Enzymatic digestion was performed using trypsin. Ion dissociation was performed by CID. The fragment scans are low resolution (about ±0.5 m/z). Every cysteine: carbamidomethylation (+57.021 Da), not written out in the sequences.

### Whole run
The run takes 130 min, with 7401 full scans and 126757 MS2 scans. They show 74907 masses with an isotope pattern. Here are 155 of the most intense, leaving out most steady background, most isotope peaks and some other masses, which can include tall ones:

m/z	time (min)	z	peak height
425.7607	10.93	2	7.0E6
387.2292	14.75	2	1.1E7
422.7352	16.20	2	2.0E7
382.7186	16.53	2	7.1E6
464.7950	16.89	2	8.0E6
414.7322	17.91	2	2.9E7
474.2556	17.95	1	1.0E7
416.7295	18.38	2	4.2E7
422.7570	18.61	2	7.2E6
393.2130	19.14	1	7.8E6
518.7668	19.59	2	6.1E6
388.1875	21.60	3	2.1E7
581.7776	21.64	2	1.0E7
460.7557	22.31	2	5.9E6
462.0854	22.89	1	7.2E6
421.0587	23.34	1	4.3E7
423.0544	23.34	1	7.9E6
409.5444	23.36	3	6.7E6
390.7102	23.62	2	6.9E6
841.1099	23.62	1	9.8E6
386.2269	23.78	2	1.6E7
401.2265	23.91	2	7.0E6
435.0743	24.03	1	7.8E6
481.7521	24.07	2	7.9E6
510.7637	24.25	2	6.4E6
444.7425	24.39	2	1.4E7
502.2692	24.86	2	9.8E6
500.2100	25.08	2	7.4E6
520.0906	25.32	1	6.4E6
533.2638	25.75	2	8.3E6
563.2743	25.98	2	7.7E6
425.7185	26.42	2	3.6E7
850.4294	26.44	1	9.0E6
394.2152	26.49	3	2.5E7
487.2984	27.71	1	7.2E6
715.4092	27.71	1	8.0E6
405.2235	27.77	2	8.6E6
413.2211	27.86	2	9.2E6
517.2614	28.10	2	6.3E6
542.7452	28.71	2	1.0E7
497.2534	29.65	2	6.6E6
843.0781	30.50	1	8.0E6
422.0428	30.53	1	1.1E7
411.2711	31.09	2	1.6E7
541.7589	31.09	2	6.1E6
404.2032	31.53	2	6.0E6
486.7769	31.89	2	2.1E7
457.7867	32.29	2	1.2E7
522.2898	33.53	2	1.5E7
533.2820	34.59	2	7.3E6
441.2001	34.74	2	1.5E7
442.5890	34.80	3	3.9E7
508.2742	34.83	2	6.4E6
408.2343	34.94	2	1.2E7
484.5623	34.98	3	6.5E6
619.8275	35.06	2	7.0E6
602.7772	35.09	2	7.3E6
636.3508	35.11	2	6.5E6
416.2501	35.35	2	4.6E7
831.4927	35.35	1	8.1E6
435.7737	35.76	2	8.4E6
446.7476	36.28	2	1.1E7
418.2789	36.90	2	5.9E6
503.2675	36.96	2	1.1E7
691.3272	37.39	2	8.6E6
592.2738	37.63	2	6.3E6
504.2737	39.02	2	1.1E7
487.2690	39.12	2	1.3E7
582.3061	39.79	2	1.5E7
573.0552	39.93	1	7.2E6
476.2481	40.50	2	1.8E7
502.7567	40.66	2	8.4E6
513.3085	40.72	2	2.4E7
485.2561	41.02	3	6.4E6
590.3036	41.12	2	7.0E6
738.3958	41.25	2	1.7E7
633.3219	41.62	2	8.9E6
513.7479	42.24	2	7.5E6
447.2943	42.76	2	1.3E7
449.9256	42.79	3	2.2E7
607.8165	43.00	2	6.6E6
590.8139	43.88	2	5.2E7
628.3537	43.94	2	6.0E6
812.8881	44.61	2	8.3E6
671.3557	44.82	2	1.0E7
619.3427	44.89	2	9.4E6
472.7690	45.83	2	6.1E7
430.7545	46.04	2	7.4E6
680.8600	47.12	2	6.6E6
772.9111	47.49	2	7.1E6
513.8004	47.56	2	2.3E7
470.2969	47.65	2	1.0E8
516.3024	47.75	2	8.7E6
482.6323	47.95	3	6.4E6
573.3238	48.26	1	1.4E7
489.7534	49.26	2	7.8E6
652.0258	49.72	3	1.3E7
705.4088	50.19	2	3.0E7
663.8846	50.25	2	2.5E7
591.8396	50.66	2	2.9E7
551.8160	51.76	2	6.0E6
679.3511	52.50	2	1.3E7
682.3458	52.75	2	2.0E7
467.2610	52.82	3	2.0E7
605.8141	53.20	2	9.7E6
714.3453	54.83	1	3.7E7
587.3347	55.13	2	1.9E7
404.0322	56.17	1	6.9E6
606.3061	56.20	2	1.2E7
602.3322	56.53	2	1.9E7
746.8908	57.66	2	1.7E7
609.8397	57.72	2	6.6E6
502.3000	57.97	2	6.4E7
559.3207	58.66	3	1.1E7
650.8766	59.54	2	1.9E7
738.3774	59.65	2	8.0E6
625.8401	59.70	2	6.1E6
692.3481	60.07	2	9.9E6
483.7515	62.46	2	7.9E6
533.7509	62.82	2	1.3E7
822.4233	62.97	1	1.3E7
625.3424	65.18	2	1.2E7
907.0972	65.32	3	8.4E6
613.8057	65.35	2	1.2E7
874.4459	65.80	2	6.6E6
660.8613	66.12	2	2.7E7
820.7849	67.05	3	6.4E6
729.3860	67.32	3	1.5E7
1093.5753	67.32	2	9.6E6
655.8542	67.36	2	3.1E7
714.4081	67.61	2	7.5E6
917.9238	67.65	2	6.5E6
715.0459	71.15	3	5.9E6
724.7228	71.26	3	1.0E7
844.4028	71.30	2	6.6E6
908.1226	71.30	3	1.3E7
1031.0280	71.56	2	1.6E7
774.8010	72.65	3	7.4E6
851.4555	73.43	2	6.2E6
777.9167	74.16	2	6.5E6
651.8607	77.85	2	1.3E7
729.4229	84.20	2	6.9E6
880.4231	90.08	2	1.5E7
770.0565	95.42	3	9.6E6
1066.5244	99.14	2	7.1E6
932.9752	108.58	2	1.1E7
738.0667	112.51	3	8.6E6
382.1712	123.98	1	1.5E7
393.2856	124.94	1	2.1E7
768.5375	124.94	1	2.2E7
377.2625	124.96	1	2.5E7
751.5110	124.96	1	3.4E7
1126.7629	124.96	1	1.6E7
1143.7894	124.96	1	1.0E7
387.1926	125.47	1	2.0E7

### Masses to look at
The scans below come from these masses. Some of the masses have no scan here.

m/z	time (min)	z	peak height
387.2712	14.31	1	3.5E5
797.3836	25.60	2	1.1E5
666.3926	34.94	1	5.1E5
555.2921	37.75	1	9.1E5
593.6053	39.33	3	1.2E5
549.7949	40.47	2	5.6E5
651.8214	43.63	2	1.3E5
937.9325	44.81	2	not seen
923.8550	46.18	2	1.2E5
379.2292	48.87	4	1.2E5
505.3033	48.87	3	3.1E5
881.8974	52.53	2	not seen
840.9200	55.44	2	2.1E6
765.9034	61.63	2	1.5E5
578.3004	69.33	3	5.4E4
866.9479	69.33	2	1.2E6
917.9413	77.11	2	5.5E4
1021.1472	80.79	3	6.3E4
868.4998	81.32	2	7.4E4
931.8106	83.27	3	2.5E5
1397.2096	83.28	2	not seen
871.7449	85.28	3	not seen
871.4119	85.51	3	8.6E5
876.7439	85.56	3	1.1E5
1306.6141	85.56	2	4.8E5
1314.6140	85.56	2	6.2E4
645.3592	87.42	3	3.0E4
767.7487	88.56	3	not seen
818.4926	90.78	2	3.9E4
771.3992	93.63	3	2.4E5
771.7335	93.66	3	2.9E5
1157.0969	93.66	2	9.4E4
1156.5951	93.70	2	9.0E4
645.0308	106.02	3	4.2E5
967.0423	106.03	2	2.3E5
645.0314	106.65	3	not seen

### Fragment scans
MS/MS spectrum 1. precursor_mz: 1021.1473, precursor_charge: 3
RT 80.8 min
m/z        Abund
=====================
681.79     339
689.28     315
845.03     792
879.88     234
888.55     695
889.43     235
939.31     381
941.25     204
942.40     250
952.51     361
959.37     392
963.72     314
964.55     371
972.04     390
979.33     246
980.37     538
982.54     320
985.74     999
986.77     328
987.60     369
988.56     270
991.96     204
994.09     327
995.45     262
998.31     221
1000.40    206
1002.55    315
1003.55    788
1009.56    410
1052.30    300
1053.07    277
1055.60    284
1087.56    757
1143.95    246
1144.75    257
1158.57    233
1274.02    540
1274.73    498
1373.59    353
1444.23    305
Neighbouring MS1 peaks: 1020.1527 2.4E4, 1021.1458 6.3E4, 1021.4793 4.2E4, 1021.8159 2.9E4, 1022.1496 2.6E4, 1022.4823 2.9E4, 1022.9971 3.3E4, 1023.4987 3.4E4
Matches:
  NEGFVEVLAAQQSPDNPDWFQGTADAVR, 0.90
Ions assigned: y12^2 at 681.79 | y7 at 689.28 | y15^2 at 845.03 | y16-NH3^2 or y16-H2O^2 at 879.88 | y16^2 at 888.55 | b9-NH3 at 942.40 | y17^2 at 952.51 | b9 at 959.37 | y9 at 964.55 | y19^2 at 1052.30 | y20^2 at 1087.56 | y21^2 at 1143.95 | b11 at 1158.57 | b13 at 1373.59 | b27^2 at 1444.23

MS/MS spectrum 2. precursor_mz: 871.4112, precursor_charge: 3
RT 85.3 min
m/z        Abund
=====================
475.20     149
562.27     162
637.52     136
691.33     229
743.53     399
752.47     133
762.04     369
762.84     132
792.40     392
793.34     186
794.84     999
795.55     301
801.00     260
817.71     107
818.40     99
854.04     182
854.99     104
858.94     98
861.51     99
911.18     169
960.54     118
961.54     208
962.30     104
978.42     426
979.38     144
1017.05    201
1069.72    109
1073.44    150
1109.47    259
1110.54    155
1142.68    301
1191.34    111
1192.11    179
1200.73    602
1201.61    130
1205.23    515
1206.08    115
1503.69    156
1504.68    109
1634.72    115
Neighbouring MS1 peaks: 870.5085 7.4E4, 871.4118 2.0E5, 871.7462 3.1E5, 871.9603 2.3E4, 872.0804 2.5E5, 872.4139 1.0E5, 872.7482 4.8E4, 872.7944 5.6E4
Matches:
  LVPFNPEYLDESVMWTESGDVGK, 0.90
Ions assigned: y5 at 475.20 | y6 at 562.27 | y7 at 691.33 | b13-H2O^2 at 743.53 | b13^2 at 752.47 | y8 at 792.40 | y8 isotope at 793.34 | b14^2 or y15-H2O^2 at 817.71 | b15^2 at 911.18 | b8 at 960.54 | b16^2 at 961.54 | y9 at 978.42 | y9 isotope at 979.38 | b17-H2O^2 at 1017.05 | b18^2 or y19-H2O^2 at 1069.72 | b9 at 1073.44 | y10 at 1109.47 | y10 isotope at 1110.54 | y21^2 at 1200.73 | b21^2 at 1205.23 | b13 at 1503.69 | b13 isotope at 1504.68 | b14 at 1634.72

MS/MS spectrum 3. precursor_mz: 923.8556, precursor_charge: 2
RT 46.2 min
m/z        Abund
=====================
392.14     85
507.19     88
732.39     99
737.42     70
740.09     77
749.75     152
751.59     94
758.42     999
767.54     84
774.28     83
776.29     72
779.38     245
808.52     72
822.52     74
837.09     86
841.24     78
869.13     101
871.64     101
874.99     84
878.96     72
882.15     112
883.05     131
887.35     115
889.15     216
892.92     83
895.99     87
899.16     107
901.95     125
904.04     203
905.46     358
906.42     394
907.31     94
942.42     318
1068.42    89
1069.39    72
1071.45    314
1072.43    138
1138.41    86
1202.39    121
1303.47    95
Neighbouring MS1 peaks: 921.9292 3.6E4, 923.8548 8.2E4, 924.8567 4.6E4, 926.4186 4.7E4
Matches:
  SDEPDTMEYCNLGCR, 0.99
Ions assigned: y3 at 392.14 | y12^2 at 758.42 | b7 at 776.29 | y6 at 779.38 | b8-H2O at 887.35 | b8 at 905.46 | y7 at 942.42 | b9 at 1068.42 | b9 isotope at 1069.39 | y8 at 1071.45 | y8 isotope at 1072.43 | y9 at 1202.39 | y10 at 1303.47

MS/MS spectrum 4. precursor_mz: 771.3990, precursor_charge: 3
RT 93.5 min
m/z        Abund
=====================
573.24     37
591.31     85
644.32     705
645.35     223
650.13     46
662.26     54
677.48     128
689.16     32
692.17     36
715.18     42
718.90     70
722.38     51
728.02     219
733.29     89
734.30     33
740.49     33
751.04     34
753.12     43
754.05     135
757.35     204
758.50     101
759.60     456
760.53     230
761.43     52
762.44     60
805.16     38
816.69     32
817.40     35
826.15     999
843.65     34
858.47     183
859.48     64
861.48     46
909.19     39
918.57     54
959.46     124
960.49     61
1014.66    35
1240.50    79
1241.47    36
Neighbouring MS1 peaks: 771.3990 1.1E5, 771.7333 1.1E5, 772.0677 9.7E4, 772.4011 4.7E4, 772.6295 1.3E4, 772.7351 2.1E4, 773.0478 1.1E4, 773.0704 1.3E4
Matches:
  FTASAIAACFAEITTIPLDTAK, 0.90
Ions assigned: b6-H2O at 573.24 | b6 at 591.31 | y6 at 644.32 | y6 isotope at 645.35 | b7 at 662.26 | b13^2 at 677.48 | b14-H2O^2 at 718.90 | b14^2 at 728.02 | b8 at 733.29 | b8 isotope at 734.30 | y7 at 757.35 | y7 isotope at 758.50 | y15^2 at 826.15 | y8 at 858.47 | y8 isotope at 859.48 | y16^2 at 861.48 | y9 at 959.46 | y9 isotope at 960.49 | b12 at 1240.50 | b12 isotope at 1241.47

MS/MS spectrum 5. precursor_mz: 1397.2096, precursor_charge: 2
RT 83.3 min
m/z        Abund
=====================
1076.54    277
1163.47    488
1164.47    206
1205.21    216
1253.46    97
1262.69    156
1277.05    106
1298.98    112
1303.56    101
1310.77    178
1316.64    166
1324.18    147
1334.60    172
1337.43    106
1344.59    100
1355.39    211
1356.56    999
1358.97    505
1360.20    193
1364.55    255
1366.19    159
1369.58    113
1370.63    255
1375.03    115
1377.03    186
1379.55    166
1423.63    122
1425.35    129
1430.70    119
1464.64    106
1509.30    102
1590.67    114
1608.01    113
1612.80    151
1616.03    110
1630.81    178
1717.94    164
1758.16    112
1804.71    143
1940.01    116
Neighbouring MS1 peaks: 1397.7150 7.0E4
Matches:
  LSALPVDSEGSSNLLFSPEYIDVNVK, 0.60
  something unlisted, 0.40
Ions assigned: y9 at 1076.54 | y10 at 1163.47 | y10 isotope at 1164.47 | y22^2 at 1205.21 | y11 at 1310.77 | b14 at 1370.63 | y12 at 1423.63 | b16-H2O at 1612.80 | b16 at 1630.81 | b17 at 1717.94

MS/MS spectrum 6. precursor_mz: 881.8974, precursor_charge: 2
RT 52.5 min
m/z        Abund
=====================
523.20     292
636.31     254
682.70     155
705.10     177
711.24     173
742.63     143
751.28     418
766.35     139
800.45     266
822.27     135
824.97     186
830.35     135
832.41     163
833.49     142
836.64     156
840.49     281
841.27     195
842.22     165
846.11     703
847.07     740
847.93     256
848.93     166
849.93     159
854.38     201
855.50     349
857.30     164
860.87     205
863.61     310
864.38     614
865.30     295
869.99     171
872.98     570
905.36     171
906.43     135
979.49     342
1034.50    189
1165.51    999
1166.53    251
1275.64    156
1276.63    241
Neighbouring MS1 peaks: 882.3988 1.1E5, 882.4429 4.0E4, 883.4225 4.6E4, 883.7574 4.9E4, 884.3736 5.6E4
Matches:
  GPEWQGEDIDLSSSSR, 0.90
Ions assigned: y5 at 523.20 | y6 at 636.31 | y7 at 751.28 | b7-H2O at 766.35 | y8 at 864.38 | y8 isotope at 865.30 | precursor-H2O^2 at 872.98 | y9 at 979.49 | y11 at 1165.51 | y11 isotope at 1166.53

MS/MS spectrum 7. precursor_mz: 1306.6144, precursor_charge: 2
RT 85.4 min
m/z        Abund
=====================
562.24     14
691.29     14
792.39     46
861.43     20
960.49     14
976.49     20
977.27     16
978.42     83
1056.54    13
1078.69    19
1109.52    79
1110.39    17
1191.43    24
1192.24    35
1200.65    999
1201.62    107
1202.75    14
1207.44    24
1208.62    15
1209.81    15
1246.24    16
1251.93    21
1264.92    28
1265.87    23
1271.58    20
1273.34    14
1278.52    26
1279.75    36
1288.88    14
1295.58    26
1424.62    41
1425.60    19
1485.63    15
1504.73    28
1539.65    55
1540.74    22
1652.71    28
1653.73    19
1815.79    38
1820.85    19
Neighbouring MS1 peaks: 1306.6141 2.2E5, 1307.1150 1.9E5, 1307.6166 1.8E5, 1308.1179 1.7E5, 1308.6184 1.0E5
Same neutral mass as scan 2, at another charge and at about the same time. Recurring here: that scan's y6, y7, y8, y9, y10 and y21^2.
Matches:
  LVPFNPEYLDESVMWTESGDVGK, 0.99
Ions assigned: y6 at 562.24 | y7 at 691.29 | y8 at 792.39 | y9 at 978.42 | b9-NH3 at 1056.54 | y10 at 1109.52 | y10 isotope at 1110.39 | y21^2 at 1200.65 | y12-NH3 at 1278.52 | y12 at 1295.58 | y13 at 1424.62 | y13 isotope at 1425.60 | y14 at 1539.65 | y14 isotope at 1540.74 | y15 at 1652.71 | y15 isotope at 1653.73 | y16 at 1815.79 | b15 at 1820.85

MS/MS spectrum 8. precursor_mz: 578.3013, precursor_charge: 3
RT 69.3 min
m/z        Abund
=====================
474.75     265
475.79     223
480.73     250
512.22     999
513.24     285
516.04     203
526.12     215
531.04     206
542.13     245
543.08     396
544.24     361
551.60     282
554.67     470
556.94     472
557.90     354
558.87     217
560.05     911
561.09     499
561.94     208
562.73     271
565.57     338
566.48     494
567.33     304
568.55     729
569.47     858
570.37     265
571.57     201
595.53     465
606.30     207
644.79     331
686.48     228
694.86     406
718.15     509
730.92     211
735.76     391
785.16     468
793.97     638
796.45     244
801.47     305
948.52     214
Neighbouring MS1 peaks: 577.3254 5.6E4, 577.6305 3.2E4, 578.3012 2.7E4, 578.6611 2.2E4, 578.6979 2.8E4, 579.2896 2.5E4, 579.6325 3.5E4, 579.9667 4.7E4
Matches:
  AAGASWIQFDEPTLVK, 0.90
Ions assigned: y8^2 at 474.75 | b6-H2O at 526.12 | y10^2 at 595.53 | y6 at 686.48 | b15^2 at 793.97 | y7 at 801.47 | y8 at 948.52

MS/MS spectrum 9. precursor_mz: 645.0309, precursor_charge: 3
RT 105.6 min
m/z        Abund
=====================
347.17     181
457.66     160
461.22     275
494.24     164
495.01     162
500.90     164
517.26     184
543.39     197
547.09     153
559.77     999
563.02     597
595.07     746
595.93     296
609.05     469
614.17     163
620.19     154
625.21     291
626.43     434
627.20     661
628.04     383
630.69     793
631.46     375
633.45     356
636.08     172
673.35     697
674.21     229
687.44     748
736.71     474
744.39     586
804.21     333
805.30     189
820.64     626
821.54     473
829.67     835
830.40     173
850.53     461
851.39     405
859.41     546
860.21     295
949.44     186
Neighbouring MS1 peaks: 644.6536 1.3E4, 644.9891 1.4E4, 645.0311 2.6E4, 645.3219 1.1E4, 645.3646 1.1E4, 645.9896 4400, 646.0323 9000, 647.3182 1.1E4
Matches:
  FQPVYVVDVAAAIVNSLK, 0.90
Ions assigned: y3 at 347.17 | y4 at 461.22 | b10^2 at 559.77 | b11^2 at 595.07 | b12^2 at 630.69 | y6 at 673.35 | y6 isotope at 674.21 | b13^2 at 687.44 | b14^2 at 736.71 | y7 at 744.39 | y16^2 at 829.67

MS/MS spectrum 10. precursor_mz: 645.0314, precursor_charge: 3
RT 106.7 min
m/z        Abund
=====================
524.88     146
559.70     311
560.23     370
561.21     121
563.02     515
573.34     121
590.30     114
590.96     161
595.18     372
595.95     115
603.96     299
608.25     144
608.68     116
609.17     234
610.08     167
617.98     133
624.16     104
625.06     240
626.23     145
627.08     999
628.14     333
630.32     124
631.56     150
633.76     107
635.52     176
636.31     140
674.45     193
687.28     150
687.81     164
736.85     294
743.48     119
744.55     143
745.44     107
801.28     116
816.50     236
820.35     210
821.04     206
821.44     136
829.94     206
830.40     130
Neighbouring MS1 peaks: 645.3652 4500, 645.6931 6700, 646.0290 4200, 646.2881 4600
Same precursor as scan 9. The peaks in common include that scan's b10^2, b11^2 and y7.
Matches:
  FQPVYVVDVAAAIVNSLK, 0.60
  something unlisted, 0.40
Ions assigned: b10^2 at 559.70 | b11^2 at 595.18 | b5 at 635.52 | y7 at 744.55

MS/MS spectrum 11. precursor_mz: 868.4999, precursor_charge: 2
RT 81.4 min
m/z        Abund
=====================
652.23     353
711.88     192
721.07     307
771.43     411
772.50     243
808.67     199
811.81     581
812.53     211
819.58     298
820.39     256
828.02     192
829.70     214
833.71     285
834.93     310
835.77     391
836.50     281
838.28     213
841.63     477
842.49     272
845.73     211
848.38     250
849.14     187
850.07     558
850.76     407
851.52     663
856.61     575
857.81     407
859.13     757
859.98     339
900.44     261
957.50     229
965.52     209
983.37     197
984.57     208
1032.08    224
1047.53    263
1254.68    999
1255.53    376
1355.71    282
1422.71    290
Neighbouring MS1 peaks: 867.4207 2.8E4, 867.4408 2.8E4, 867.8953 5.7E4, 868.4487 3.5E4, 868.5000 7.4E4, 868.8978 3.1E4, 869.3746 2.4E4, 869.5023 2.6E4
Matches:
  IPGLTPTVADGLVDVLR, 0.90
Ions assigned: y7 at 771.43 | y7 isotope at 772.50 | y16^2 at 811.81 | precursor-H2O^2 at 859.13 | y9 at 957.50 | b10 at 965.52 | y12 at 1254.68 | y12 isotope at 1255.53 | y13 at 1355.71

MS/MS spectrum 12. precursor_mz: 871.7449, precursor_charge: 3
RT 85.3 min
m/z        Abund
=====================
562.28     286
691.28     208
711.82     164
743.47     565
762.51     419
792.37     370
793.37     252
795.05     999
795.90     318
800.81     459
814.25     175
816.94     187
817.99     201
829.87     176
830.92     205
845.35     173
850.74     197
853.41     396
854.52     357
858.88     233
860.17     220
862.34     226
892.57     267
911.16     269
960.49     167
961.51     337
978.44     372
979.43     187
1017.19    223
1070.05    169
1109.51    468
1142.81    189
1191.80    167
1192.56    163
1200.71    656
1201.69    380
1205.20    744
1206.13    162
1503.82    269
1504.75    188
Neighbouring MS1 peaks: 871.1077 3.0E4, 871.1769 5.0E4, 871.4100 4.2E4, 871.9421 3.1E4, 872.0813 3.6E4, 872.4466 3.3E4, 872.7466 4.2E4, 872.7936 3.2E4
Matches:
  LVPFNPEYLDESVMWTESGDVGK via the M+1 peak, 0.90
Ions assigned: y6 at 562.28 | y7 at 691.28 | b13-H2O^2 at 743.47 | y8 at 792.37 | b14^2 or y15-H2O^2 at 817.99 | b15^2 at 911.16 | b8 at 960.49 | b16^2 at 961.51 | y9 at 978.44 | y9 isotope at 979.43 | b17-H2O^2 at 1017.19 | y10 at 1109.51 | y21^2 at 1200.71 | b21^2 at 1205.20 | b13 at 1503.82 | b13 isotope at 1504.75

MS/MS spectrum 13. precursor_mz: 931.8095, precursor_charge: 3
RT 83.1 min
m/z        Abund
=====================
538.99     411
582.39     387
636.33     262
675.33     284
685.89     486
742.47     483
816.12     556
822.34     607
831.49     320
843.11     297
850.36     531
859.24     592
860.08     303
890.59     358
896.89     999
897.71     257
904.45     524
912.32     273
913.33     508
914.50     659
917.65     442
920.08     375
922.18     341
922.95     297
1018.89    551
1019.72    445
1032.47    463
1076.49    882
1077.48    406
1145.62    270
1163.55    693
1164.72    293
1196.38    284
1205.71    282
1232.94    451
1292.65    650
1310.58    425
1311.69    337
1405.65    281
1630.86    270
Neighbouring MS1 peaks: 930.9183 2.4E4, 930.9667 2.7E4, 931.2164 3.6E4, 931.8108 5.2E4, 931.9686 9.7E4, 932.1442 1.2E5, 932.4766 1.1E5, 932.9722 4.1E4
Matches:
  LSALPVDSEGSSNLLFSPEYIDVNVK, 0.60
  something unlisted, 0.40
Ions assigned: y9^2 at 538.99 | y10^2 at 582.39 | b14^2 at 685.89 | b15^2 at 742.47 | b16^2 at 816.12 | y7 at 850.36 | b17^2 at 859.24 | b9 at 912.32 | y16^2 at 913.33 | y9 at 1076.49 | y9 isotope at 1077.48 | y10-H2O at 1145.62 | y10 at 1163.55 | y10 isotope at 1164.72 | y22-H2O^2 or y22-NH3^2 at 1196.38 | y11 at 1310.58 | y11 isotope at 1311.69 | y12-H2O at 1405.65 | b16 at 1630.86

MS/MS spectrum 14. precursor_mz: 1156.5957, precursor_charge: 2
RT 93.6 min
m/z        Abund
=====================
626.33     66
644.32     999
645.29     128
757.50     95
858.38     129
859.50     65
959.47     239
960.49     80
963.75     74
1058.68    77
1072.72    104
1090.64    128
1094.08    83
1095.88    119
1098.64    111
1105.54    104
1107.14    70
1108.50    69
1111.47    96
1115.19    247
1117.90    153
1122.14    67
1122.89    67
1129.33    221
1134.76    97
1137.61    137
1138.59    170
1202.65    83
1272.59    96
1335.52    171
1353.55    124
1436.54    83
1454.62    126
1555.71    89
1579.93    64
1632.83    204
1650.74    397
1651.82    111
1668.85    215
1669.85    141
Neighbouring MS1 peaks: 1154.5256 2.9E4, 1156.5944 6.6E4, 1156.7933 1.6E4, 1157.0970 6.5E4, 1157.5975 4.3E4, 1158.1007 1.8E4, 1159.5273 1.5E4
The same neutral mass as scan 4, at another charge and at about the same time. Recurring here: scan 4's y6, y7, y8 and y9.
Matches:
  FTASAIAACFAEITTIPLDTAK, 0.90
Ions assigned: y6-H2O at 626.33 | y6 at 644.32 | y6 isotope at 645.29 | y7 at 757.50 | y8 at 858.38 | y8 isotope at 859.50 | y9 at 959.47 | y9 isotope at 960.49 | y10 at 1072.72 | b11 at 1111.47 | y12 at 1272.59 | b13-H2O at 1335.52 | b13 at 1353.55 | b14-H2O at 1436.54 | b14 at 1454.62 | b15 at 1555.71 | y14 at 1579.93 | y15-H2O at 1632.83 | y15 at 1650.74 | y15 isotope at 1651.82 | b16 at 1668.85 | b16 isotope at 1669.85

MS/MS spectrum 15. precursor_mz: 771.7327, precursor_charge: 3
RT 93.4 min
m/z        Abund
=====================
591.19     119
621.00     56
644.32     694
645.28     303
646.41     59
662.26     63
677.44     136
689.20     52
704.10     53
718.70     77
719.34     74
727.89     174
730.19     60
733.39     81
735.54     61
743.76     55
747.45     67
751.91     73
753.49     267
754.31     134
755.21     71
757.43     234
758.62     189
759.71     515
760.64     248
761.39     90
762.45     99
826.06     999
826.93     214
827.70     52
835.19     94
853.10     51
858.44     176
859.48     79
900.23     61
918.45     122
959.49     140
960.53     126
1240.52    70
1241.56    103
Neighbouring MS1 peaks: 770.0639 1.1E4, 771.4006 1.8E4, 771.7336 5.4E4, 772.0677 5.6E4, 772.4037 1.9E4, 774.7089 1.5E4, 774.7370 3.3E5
Matches:
  FTASAIAACFAEITTIPLDTAK via the M+1 peak, 0.90
Ions assigned: b6 at 591.19 | b12^2 at 621.00 | y6 at 644.32 | y6 isotope at 645.28 | b7 at 662.26 | b13^2 at 677.44 | b14^2 at 727.89 | b8 at 733.39 | y7 at 757.43 | y15^2 at 826.06 | b16^2 at 835.19 | y8 at 858.44 | y8 isotope at 859.48 | y17^2 at 918.45 | y9 at 959.49 | b12 at 1240.52

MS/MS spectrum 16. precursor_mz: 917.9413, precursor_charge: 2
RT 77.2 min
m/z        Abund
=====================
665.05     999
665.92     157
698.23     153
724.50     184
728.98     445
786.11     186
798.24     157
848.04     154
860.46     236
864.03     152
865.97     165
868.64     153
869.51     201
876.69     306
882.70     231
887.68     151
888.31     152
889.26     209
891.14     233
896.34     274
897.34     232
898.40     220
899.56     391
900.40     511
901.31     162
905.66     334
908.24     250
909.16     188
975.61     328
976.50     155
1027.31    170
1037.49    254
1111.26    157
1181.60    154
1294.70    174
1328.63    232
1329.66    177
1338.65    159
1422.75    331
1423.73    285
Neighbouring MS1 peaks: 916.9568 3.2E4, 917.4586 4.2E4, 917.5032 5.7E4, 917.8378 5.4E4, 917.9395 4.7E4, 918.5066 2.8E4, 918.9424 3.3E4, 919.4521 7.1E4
Matches:
  [Gln->pyro-Glu]-QTFHSDVVVDLICYR, 0.25
  something unlisted, 0.75
Ions assigned: y5 at 724.50 | b7 at 798.24 | y8 at 1037.49 | y11 at 1338.65

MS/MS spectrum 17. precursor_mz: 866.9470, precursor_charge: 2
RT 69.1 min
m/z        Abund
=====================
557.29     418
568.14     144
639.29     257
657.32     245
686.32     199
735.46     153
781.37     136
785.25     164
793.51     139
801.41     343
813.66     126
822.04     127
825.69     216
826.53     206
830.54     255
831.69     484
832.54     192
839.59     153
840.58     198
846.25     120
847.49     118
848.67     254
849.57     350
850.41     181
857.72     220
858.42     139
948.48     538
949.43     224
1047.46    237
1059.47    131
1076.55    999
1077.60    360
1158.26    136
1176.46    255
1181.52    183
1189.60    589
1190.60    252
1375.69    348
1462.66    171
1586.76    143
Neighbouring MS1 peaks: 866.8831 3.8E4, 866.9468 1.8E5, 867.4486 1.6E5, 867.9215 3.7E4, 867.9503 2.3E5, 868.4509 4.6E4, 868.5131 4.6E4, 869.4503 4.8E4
Same neutral mass as scan 8, in a different charge state and at about the same time. The peaks in common include that scan's y6, y7 and y8.
Matches:
  AAGASWIQFDEPTLVK, 0.99
Ions assigned: y5 at 557.29 | b7-H2O at 639.29 | b7 at 657.32 | y6 at 686.32 | b8 at 785.25 | y7 at 801.41 | y15^2 at 831.69 | precursor-H2O^2 at 857.72 | y8 at 948.48 | y8 isotope at 949.43 | b10 at 1047.46 | y9-NH3 at 1059.47 | y9 at 1076.55 | y9 isotope at 1077.60 | b11 at 1176.46 | y10 at 1189.60 | y10 isotope at 1190.60 | y11 at 1375.69 | y12 at 1462.66 | b15 at 1586.76

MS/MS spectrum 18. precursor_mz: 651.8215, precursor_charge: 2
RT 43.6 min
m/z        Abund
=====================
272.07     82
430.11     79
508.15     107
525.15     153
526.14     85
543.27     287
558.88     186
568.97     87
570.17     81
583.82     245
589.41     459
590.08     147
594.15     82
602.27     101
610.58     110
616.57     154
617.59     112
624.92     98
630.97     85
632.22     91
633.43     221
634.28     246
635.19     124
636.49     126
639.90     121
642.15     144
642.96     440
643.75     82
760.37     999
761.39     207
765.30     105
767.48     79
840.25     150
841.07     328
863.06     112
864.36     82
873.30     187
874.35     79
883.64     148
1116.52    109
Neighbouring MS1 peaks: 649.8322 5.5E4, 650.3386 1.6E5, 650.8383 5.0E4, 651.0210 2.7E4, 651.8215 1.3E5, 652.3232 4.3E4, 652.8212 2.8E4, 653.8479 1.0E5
Matches:
  SVDQLPMNVGDK, 0.90
Ions assigned: b4 at 430.11 | b5 at 543.27 | y10^2 at 558.88 | precursor-H2O^2 at 642.96 | y7 at 760.37 | y7 isotope at 761.39 | y8 at 873.30 | y8 isotope at 874.35 | y10 at 1116.52

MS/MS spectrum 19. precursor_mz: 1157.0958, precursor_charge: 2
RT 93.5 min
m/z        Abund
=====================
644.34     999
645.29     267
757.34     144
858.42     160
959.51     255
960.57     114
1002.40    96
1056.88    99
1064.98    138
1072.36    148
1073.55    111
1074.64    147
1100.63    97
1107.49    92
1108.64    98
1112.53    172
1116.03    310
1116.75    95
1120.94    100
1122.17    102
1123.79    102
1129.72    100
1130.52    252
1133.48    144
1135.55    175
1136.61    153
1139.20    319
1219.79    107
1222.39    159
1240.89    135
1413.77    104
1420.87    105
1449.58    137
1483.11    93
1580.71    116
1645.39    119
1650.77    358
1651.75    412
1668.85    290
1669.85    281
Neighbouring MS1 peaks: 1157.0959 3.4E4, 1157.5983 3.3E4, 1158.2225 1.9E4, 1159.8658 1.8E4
Matches:
  FTASAIAACFAEITTIPLDTAK via the M+1 peak, 0.90
Ions assigned: y6 at 644.34 | y6 isotope at 645.29 | y7 at 757.34 | y8 at 858.42 | y9 at 959.51 | y9 isotope at 960.57 | y15 at 1650.77 | b16 at 1668.85 | b16 isotope at 1669.85

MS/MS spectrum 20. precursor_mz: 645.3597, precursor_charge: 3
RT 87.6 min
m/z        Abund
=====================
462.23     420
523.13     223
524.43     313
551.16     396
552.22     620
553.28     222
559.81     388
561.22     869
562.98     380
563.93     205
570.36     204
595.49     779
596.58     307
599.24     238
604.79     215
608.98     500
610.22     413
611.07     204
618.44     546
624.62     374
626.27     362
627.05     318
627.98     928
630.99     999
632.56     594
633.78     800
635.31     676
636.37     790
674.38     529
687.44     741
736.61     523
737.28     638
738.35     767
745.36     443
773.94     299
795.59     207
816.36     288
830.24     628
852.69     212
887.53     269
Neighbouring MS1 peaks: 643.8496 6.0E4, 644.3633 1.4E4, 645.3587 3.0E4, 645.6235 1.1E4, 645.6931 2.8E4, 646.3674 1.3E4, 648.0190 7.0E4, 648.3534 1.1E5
Against scan 9, the neutral mass is about 0.99 Da heavier. The peaks in common include that scan's b10^2, b11^2, b12^2 and b13^2.
Matches:
  FQPVYVVDVAAAIVN[Deamidated]SLK, 0.95
Ions assigned: y4 at 462.23 | b9^2 at 524.43 | b10^2 at 559.81 | y5 at 561.22 | b11^2 at 595.49 | b12^2 at 630.99 | b5 at 635.31 | y6 at 674.38 | b13^2 at 687.44 | y7 at 745.36 | y8 or b7-NH3 at 816.36 | y16^2 at 830.24 | y9 at 887.53

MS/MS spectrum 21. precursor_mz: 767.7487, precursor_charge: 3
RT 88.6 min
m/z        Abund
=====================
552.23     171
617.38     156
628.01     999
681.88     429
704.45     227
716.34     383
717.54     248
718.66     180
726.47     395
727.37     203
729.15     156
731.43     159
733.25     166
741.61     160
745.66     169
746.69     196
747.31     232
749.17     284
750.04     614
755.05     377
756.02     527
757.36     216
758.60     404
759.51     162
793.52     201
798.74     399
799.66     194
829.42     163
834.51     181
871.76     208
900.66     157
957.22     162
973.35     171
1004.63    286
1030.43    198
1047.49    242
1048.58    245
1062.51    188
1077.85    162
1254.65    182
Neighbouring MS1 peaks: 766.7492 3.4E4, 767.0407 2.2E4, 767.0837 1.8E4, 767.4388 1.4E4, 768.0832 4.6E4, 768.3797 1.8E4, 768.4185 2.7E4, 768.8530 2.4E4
Matches:
  TYNLGNTSPVPVTQLVDLLEK, 0.90
Ions assigned: y5 at 617.38 | y11^2 at 628.01 | y6 at 716.34 | b7-NH3 at 747.31 | b15^2 at 793.52 | y7 at 829.42 | b17^2 at 900.66 | b19-H2O^2 at 1004.63 | b10 at 1047.49 | y11 at 1254.65

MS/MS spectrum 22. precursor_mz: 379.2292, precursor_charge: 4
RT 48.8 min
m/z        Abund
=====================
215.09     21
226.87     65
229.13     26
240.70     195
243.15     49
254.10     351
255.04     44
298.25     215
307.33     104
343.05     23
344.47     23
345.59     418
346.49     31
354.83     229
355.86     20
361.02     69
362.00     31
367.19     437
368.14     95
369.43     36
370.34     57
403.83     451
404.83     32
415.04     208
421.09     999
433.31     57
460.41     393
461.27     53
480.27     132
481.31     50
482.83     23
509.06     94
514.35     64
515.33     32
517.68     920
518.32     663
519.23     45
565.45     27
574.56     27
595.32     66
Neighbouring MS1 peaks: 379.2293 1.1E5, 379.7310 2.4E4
Matches:
  RPLLDLGHPLLNR, 0.98
Ions assigned: b4^2 at 240.70 | b2 at 254.10 | b5^2 at 298.25 | y9^3 or b6-H2O^2 at 345.59 | b6^2 at 354.83 | b3 at 367.19 | b3 isotope at 368.14 | y7^2 at 403.83 | y11^3 at 421.09 | y8^2 at 460.41 | b4 at 480.27 | b4 isotope at 481.31 | y9^2 at 517.68

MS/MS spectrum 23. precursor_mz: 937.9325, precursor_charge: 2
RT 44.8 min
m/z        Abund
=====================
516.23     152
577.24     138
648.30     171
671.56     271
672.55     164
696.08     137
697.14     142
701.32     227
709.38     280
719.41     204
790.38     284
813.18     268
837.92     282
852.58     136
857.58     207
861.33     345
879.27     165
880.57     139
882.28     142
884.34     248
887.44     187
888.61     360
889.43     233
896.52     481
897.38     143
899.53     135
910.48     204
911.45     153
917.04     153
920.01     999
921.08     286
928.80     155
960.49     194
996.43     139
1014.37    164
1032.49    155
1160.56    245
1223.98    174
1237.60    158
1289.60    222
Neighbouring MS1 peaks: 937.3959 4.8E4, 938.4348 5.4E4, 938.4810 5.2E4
Matches:
  EAAEGQEAEVAAAATEEAK, 0.99
Ions assigned: y5 at 577.24 | y6 at 648.30 | y7-H2O at 701.32 | y14^2 at 709.38 | y7 at 719.41 | y8 at 790.38 | y17^2 at 837.92 | y9 at 861.33 | precursor-H2O^2 at 928.80 | y10 at 960.49 | b10-H2O at 996.43 | b10 at 1014.37 | y12 at 1160.56 | y13 at 1289.60

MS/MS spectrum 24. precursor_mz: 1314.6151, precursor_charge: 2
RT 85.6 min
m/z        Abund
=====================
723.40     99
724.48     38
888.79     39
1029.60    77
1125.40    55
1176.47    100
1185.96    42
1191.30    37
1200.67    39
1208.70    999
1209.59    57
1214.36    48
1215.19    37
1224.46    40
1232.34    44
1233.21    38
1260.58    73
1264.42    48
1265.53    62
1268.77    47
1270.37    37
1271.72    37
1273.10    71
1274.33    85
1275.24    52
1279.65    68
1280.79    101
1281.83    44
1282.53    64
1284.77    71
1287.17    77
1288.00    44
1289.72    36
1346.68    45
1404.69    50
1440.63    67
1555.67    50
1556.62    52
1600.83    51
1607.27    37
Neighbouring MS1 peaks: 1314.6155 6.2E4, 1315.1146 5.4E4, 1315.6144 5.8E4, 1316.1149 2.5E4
Relative to scan 7, this peptide measures about 16.00 Da heavier. Moved by the same mass, divided by the ion's charge: that scan's y10 to 1125.40, y13 to 1440.63, y14 to 1555.67, y21^2 to 1208.70.
Matches:
  LVPFNPEYLDESVM[Oxidation]WTESGDVGK, 0.90
Ions assigned: y18^2 at 1029.60 | y10 at 1125.40 | y21^2 at 1208.70 | y11 at 1224.46 | a11 at 1289.72 | b12 at 1404.69 | y13 at 1440.63 | y14 at 1555.67 | y14 isotope at 1556.62

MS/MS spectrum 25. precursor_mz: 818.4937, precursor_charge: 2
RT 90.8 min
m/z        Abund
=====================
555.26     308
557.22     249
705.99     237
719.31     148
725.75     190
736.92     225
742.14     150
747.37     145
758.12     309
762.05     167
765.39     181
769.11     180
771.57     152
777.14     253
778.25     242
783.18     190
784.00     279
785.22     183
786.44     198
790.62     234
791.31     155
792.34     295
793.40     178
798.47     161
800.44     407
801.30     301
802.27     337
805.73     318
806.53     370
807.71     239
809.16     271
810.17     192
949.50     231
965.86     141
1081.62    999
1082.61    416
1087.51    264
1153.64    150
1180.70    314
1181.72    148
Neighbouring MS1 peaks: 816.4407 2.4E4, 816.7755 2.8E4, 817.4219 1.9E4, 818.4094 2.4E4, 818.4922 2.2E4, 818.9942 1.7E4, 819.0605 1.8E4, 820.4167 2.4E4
Matches:
  DAIGVVPGLAVILVGSR, 0.60
  something unlisted, 0.40
Ions assigned: b6 at 555.26 | y11 at 1081.62 | y11 isotope at 1082.61 | b12-H2O at 1087.51 | y12 at 1180.70 | y12 isotope at 1181.72

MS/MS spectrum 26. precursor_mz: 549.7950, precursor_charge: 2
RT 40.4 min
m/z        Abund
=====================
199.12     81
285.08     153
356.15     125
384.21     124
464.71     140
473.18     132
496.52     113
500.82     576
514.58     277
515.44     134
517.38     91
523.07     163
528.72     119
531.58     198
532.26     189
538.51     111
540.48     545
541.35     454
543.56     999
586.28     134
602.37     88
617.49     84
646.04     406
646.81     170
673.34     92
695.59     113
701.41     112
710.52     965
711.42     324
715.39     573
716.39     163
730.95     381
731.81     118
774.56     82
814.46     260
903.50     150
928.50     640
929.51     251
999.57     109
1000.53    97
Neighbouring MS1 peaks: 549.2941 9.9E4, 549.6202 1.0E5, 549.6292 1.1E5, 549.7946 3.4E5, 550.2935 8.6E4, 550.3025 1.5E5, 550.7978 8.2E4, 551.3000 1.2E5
Matches:
  VANVELYYK, 0.50
  VANVEIYYK, 0.50
Ions assigned for the first candidate: b3 at 285.08 | b4 at 384.21 | y7^2 at 464.71 | y3 at 473.18 | precursor-H2O^2 at 540.48 | y4 at 586.28 | y5 at 715.39 | y5 isotope at 716.39 | y6 at 814.46 | y7 at 928.50 | y7 isotope at 929.51 | y8 at 999.57

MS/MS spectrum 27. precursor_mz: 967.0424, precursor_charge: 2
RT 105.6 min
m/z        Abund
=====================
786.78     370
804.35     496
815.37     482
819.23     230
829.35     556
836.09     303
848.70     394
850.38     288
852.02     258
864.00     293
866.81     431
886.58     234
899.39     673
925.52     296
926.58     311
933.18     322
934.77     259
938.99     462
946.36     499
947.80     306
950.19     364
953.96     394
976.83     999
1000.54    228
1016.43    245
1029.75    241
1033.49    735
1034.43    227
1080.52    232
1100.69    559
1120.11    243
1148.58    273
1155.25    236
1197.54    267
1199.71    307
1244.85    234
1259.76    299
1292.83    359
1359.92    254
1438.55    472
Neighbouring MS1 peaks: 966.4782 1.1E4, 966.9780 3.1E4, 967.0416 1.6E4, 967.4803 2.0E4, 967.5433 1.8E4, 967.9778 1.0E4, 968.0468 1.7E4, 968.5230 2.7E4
Matches:
  FQPVYVVDVAAAIVNSLK, 0.90
Ions assigned: y8 at 815.37 | y9 at 886.58 | y11 at 1100.69 | y12 at 1199.71

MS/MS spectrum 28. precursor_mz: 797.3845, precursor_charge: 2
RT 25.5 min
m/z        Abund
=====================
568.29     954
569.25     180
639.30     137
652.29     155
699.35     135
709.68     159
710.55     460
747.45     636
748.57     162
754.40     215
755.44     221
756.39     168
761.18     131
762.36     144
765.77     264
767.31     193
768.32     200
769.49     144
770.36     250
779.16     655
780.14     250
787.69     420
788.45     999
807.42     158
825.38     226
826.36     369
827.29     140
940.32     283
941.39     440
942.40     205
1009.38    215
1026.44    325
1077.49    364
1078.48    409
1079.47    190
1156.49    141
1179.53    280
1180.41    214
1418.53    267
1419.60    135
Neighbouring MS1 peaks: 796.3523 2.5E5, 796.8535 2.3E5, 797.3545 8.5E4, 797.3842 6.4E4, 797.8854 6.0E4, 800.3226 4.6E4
Matches:
  QQADAADSPAAPPQAR, 0.85
  something unlisted, 0.15
Ions assigned: y5 at 568.29 | y5 isotope at 569.25 | y6 at 639.30 | y7 at 710.55 | b8-NH3 at 770.36 | precursor-H2O^2 at 788.45 | y8 at 807.42 | y10 or b11-NH3 at 1009.38 | b11 at 1026.44

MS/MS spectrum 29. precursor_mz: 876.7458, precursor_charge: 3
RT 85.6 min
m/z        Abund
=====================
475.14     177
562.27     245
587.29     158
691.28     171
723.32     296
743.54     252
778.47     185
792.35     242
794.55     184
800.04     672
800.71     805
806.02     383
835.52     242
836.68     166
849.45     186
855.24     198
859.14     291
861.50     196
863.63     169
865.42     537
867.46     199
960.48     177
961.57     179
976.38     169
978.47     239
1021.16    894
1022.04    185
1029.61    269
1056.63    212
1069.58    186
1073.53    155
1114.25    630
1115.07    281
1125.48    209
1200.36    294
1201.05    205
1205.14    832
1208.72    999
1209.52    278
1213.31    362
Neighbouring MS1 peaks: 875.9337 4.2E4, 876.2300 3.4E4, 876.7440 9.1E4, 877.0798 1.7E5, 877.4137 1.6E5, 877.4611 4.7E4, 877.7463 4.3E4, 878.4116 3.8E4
The same neutral mass as scan 24, at another charge and at about the same time. Recurring here: that scan's y10, y18^2 and y21^2.
Matches:
  LVPFNPEYLDESVM[Oxidation]WTESGDVGK, 0.90
Ions assigned: y5 at 475.14 | y6 at 562.27 | y7 at 691.28 | b13-H2O^2 at 743.54 | y14^2 at 778.47 | y8 at 792.35 | y9 at 978.47 | y18^2 at 1029.61 | b9 at 1073.53 | y10 at 1125.48 | y21^2 at 1208.72 | b21^2 at 1213.31

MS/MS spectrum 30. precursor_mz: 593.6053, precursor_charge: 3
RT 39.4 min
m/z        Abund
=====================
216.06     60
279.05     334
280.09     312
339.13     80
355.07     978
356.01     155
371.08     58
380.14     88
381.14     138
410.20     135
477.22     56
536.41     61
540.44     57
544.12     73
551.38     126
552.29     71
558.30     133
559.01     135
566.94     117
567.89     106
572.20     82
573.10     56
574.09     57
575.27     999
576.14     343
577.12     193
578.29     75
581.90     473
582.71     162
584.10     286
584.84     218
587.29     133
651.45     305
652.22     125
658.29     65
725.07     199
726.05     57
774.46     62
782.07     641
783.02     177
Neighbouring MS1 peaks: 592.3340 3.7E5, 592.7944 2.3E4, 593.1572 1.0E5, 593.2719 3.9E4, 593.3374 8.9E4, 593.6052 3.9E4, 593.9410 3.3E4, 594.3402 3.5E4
Matches:
  TNNFTVSAMHGDMPQK via the M+1 peak, 0.85
  something unlisted, 0.15
Ions assigned: b2 at 216.06 | y9^3 or b6^2 at 339.13 | b4 at 477.22 | y10^2 at 551.38 | precursor-H2O^3 at 587.29 | y12^2 at 651.45 | y6-NH3 at 658.29 | y13^2 at 725.07 | y14^2 at 782.07

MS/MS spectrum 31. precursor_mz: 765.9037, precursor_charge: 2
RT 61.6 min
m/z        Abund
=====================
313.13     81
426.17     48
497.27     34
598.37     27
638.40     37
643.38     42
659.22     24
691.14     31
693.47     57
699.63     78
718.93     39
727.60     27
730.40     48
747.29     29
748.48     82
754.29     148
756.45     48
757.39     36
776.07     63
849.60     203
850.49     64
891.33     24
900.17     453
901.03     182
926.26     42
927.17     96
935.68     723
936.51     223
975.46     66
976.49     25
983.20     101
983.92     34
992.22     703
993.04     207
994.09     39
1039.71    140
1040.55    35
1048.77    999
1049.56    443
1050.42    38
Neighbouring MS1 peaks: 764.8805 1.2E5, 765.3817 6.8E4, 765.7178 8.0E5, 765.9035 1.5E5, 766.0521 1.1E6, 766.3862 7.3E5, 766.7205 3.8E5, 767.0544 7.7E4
Matches:
  LEAELGNLSDALGTK, 0.90
Ions assigned: y10 at 975.46 | y10 isotope at 976.49

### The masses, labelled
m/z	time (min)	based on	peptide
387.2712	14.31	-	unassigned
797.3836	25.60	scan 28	QQADAADSPAAPPQAR
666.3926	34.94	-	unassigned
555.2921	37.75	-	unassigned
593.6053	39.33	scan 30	TNNFTVSAMHGDMPQK via the M+1 peak
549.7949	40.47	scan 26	VANVELYYK (I or L uncertain)
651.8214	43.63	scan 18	SVDQLPMNVGDK
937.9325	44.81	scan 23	EAAEGQEAEVAAAATEEAK
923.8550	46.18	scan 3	SDEPDTMEYCNLGCR
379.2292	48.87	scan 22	RPLLDLGHPLLNR
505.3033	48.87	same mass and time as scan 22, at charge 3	RPLLDLGHPLLNR
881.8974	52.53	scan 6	GPEWQGEDIDLSSSSR
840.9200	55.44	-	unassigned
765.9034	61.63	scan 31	LEAELGNLSDALGTK
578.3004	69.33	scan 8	AAGASWIQFDEPTLVK
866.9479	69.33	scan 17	AAGASWIQFDEPTLVK
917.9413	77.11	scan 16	[Gln->pyro-Glu]-QTFHSDVVVDLICYR (only a guess)
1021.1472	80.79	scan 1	NEGFVEVLAAQQSPDNPDWFQGTADAVR
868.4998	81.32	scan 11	IPGLTPTVADGLVDVLR
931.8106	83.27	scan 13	LSALPVDSEGSSNLLFSPEYIDVNVK (uncertain)
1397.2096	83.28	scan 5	LSALPVDSEGSSNLLFSPEYIDVNVK (uncertain)
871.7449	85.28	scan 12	LVPFNPEYLDESVMWTESGDVGK via the M+1 peak
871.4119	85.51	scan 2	LVPFNPEYLDESVMWTESGDVGK
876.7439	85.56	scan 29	LVPFNPEYLDESVM[Oxidation]WTESGDVGK
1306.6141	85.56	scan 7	LVPFNPEYLDESVMWTESGDVGK
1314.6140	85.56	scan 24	LVPFNPEYLDESVM[Oxidation]WTESGDVGK
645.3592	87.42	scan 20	FQPVYVVDVAAAIVN[Deamidated]SLK
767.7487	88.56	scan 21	TYNLGNTSPVPVTQLVDLLEK
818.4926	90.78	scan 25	DAIGVVPGLAVILVGSR (uncertain)
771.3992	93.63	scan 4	FTASAIAACFAEITTIPLDTAK
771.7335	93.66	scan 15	FTASAIAACFAEITTIPLDTAK via the M+1 peak
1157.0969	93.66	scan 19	FTASAIAACFAEITTIPLDTAK via the M+1 peak
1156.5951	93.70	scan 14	FTASAIAACFAEITTIPLDTAK
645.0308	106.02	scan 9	FQPVYVVDVAAAIVNSLK
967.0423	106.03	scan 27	FQPVYVVDVAAAIVNSLK
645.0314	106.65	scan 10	FQPVYVVDVAAAIVNSLK (uncertain)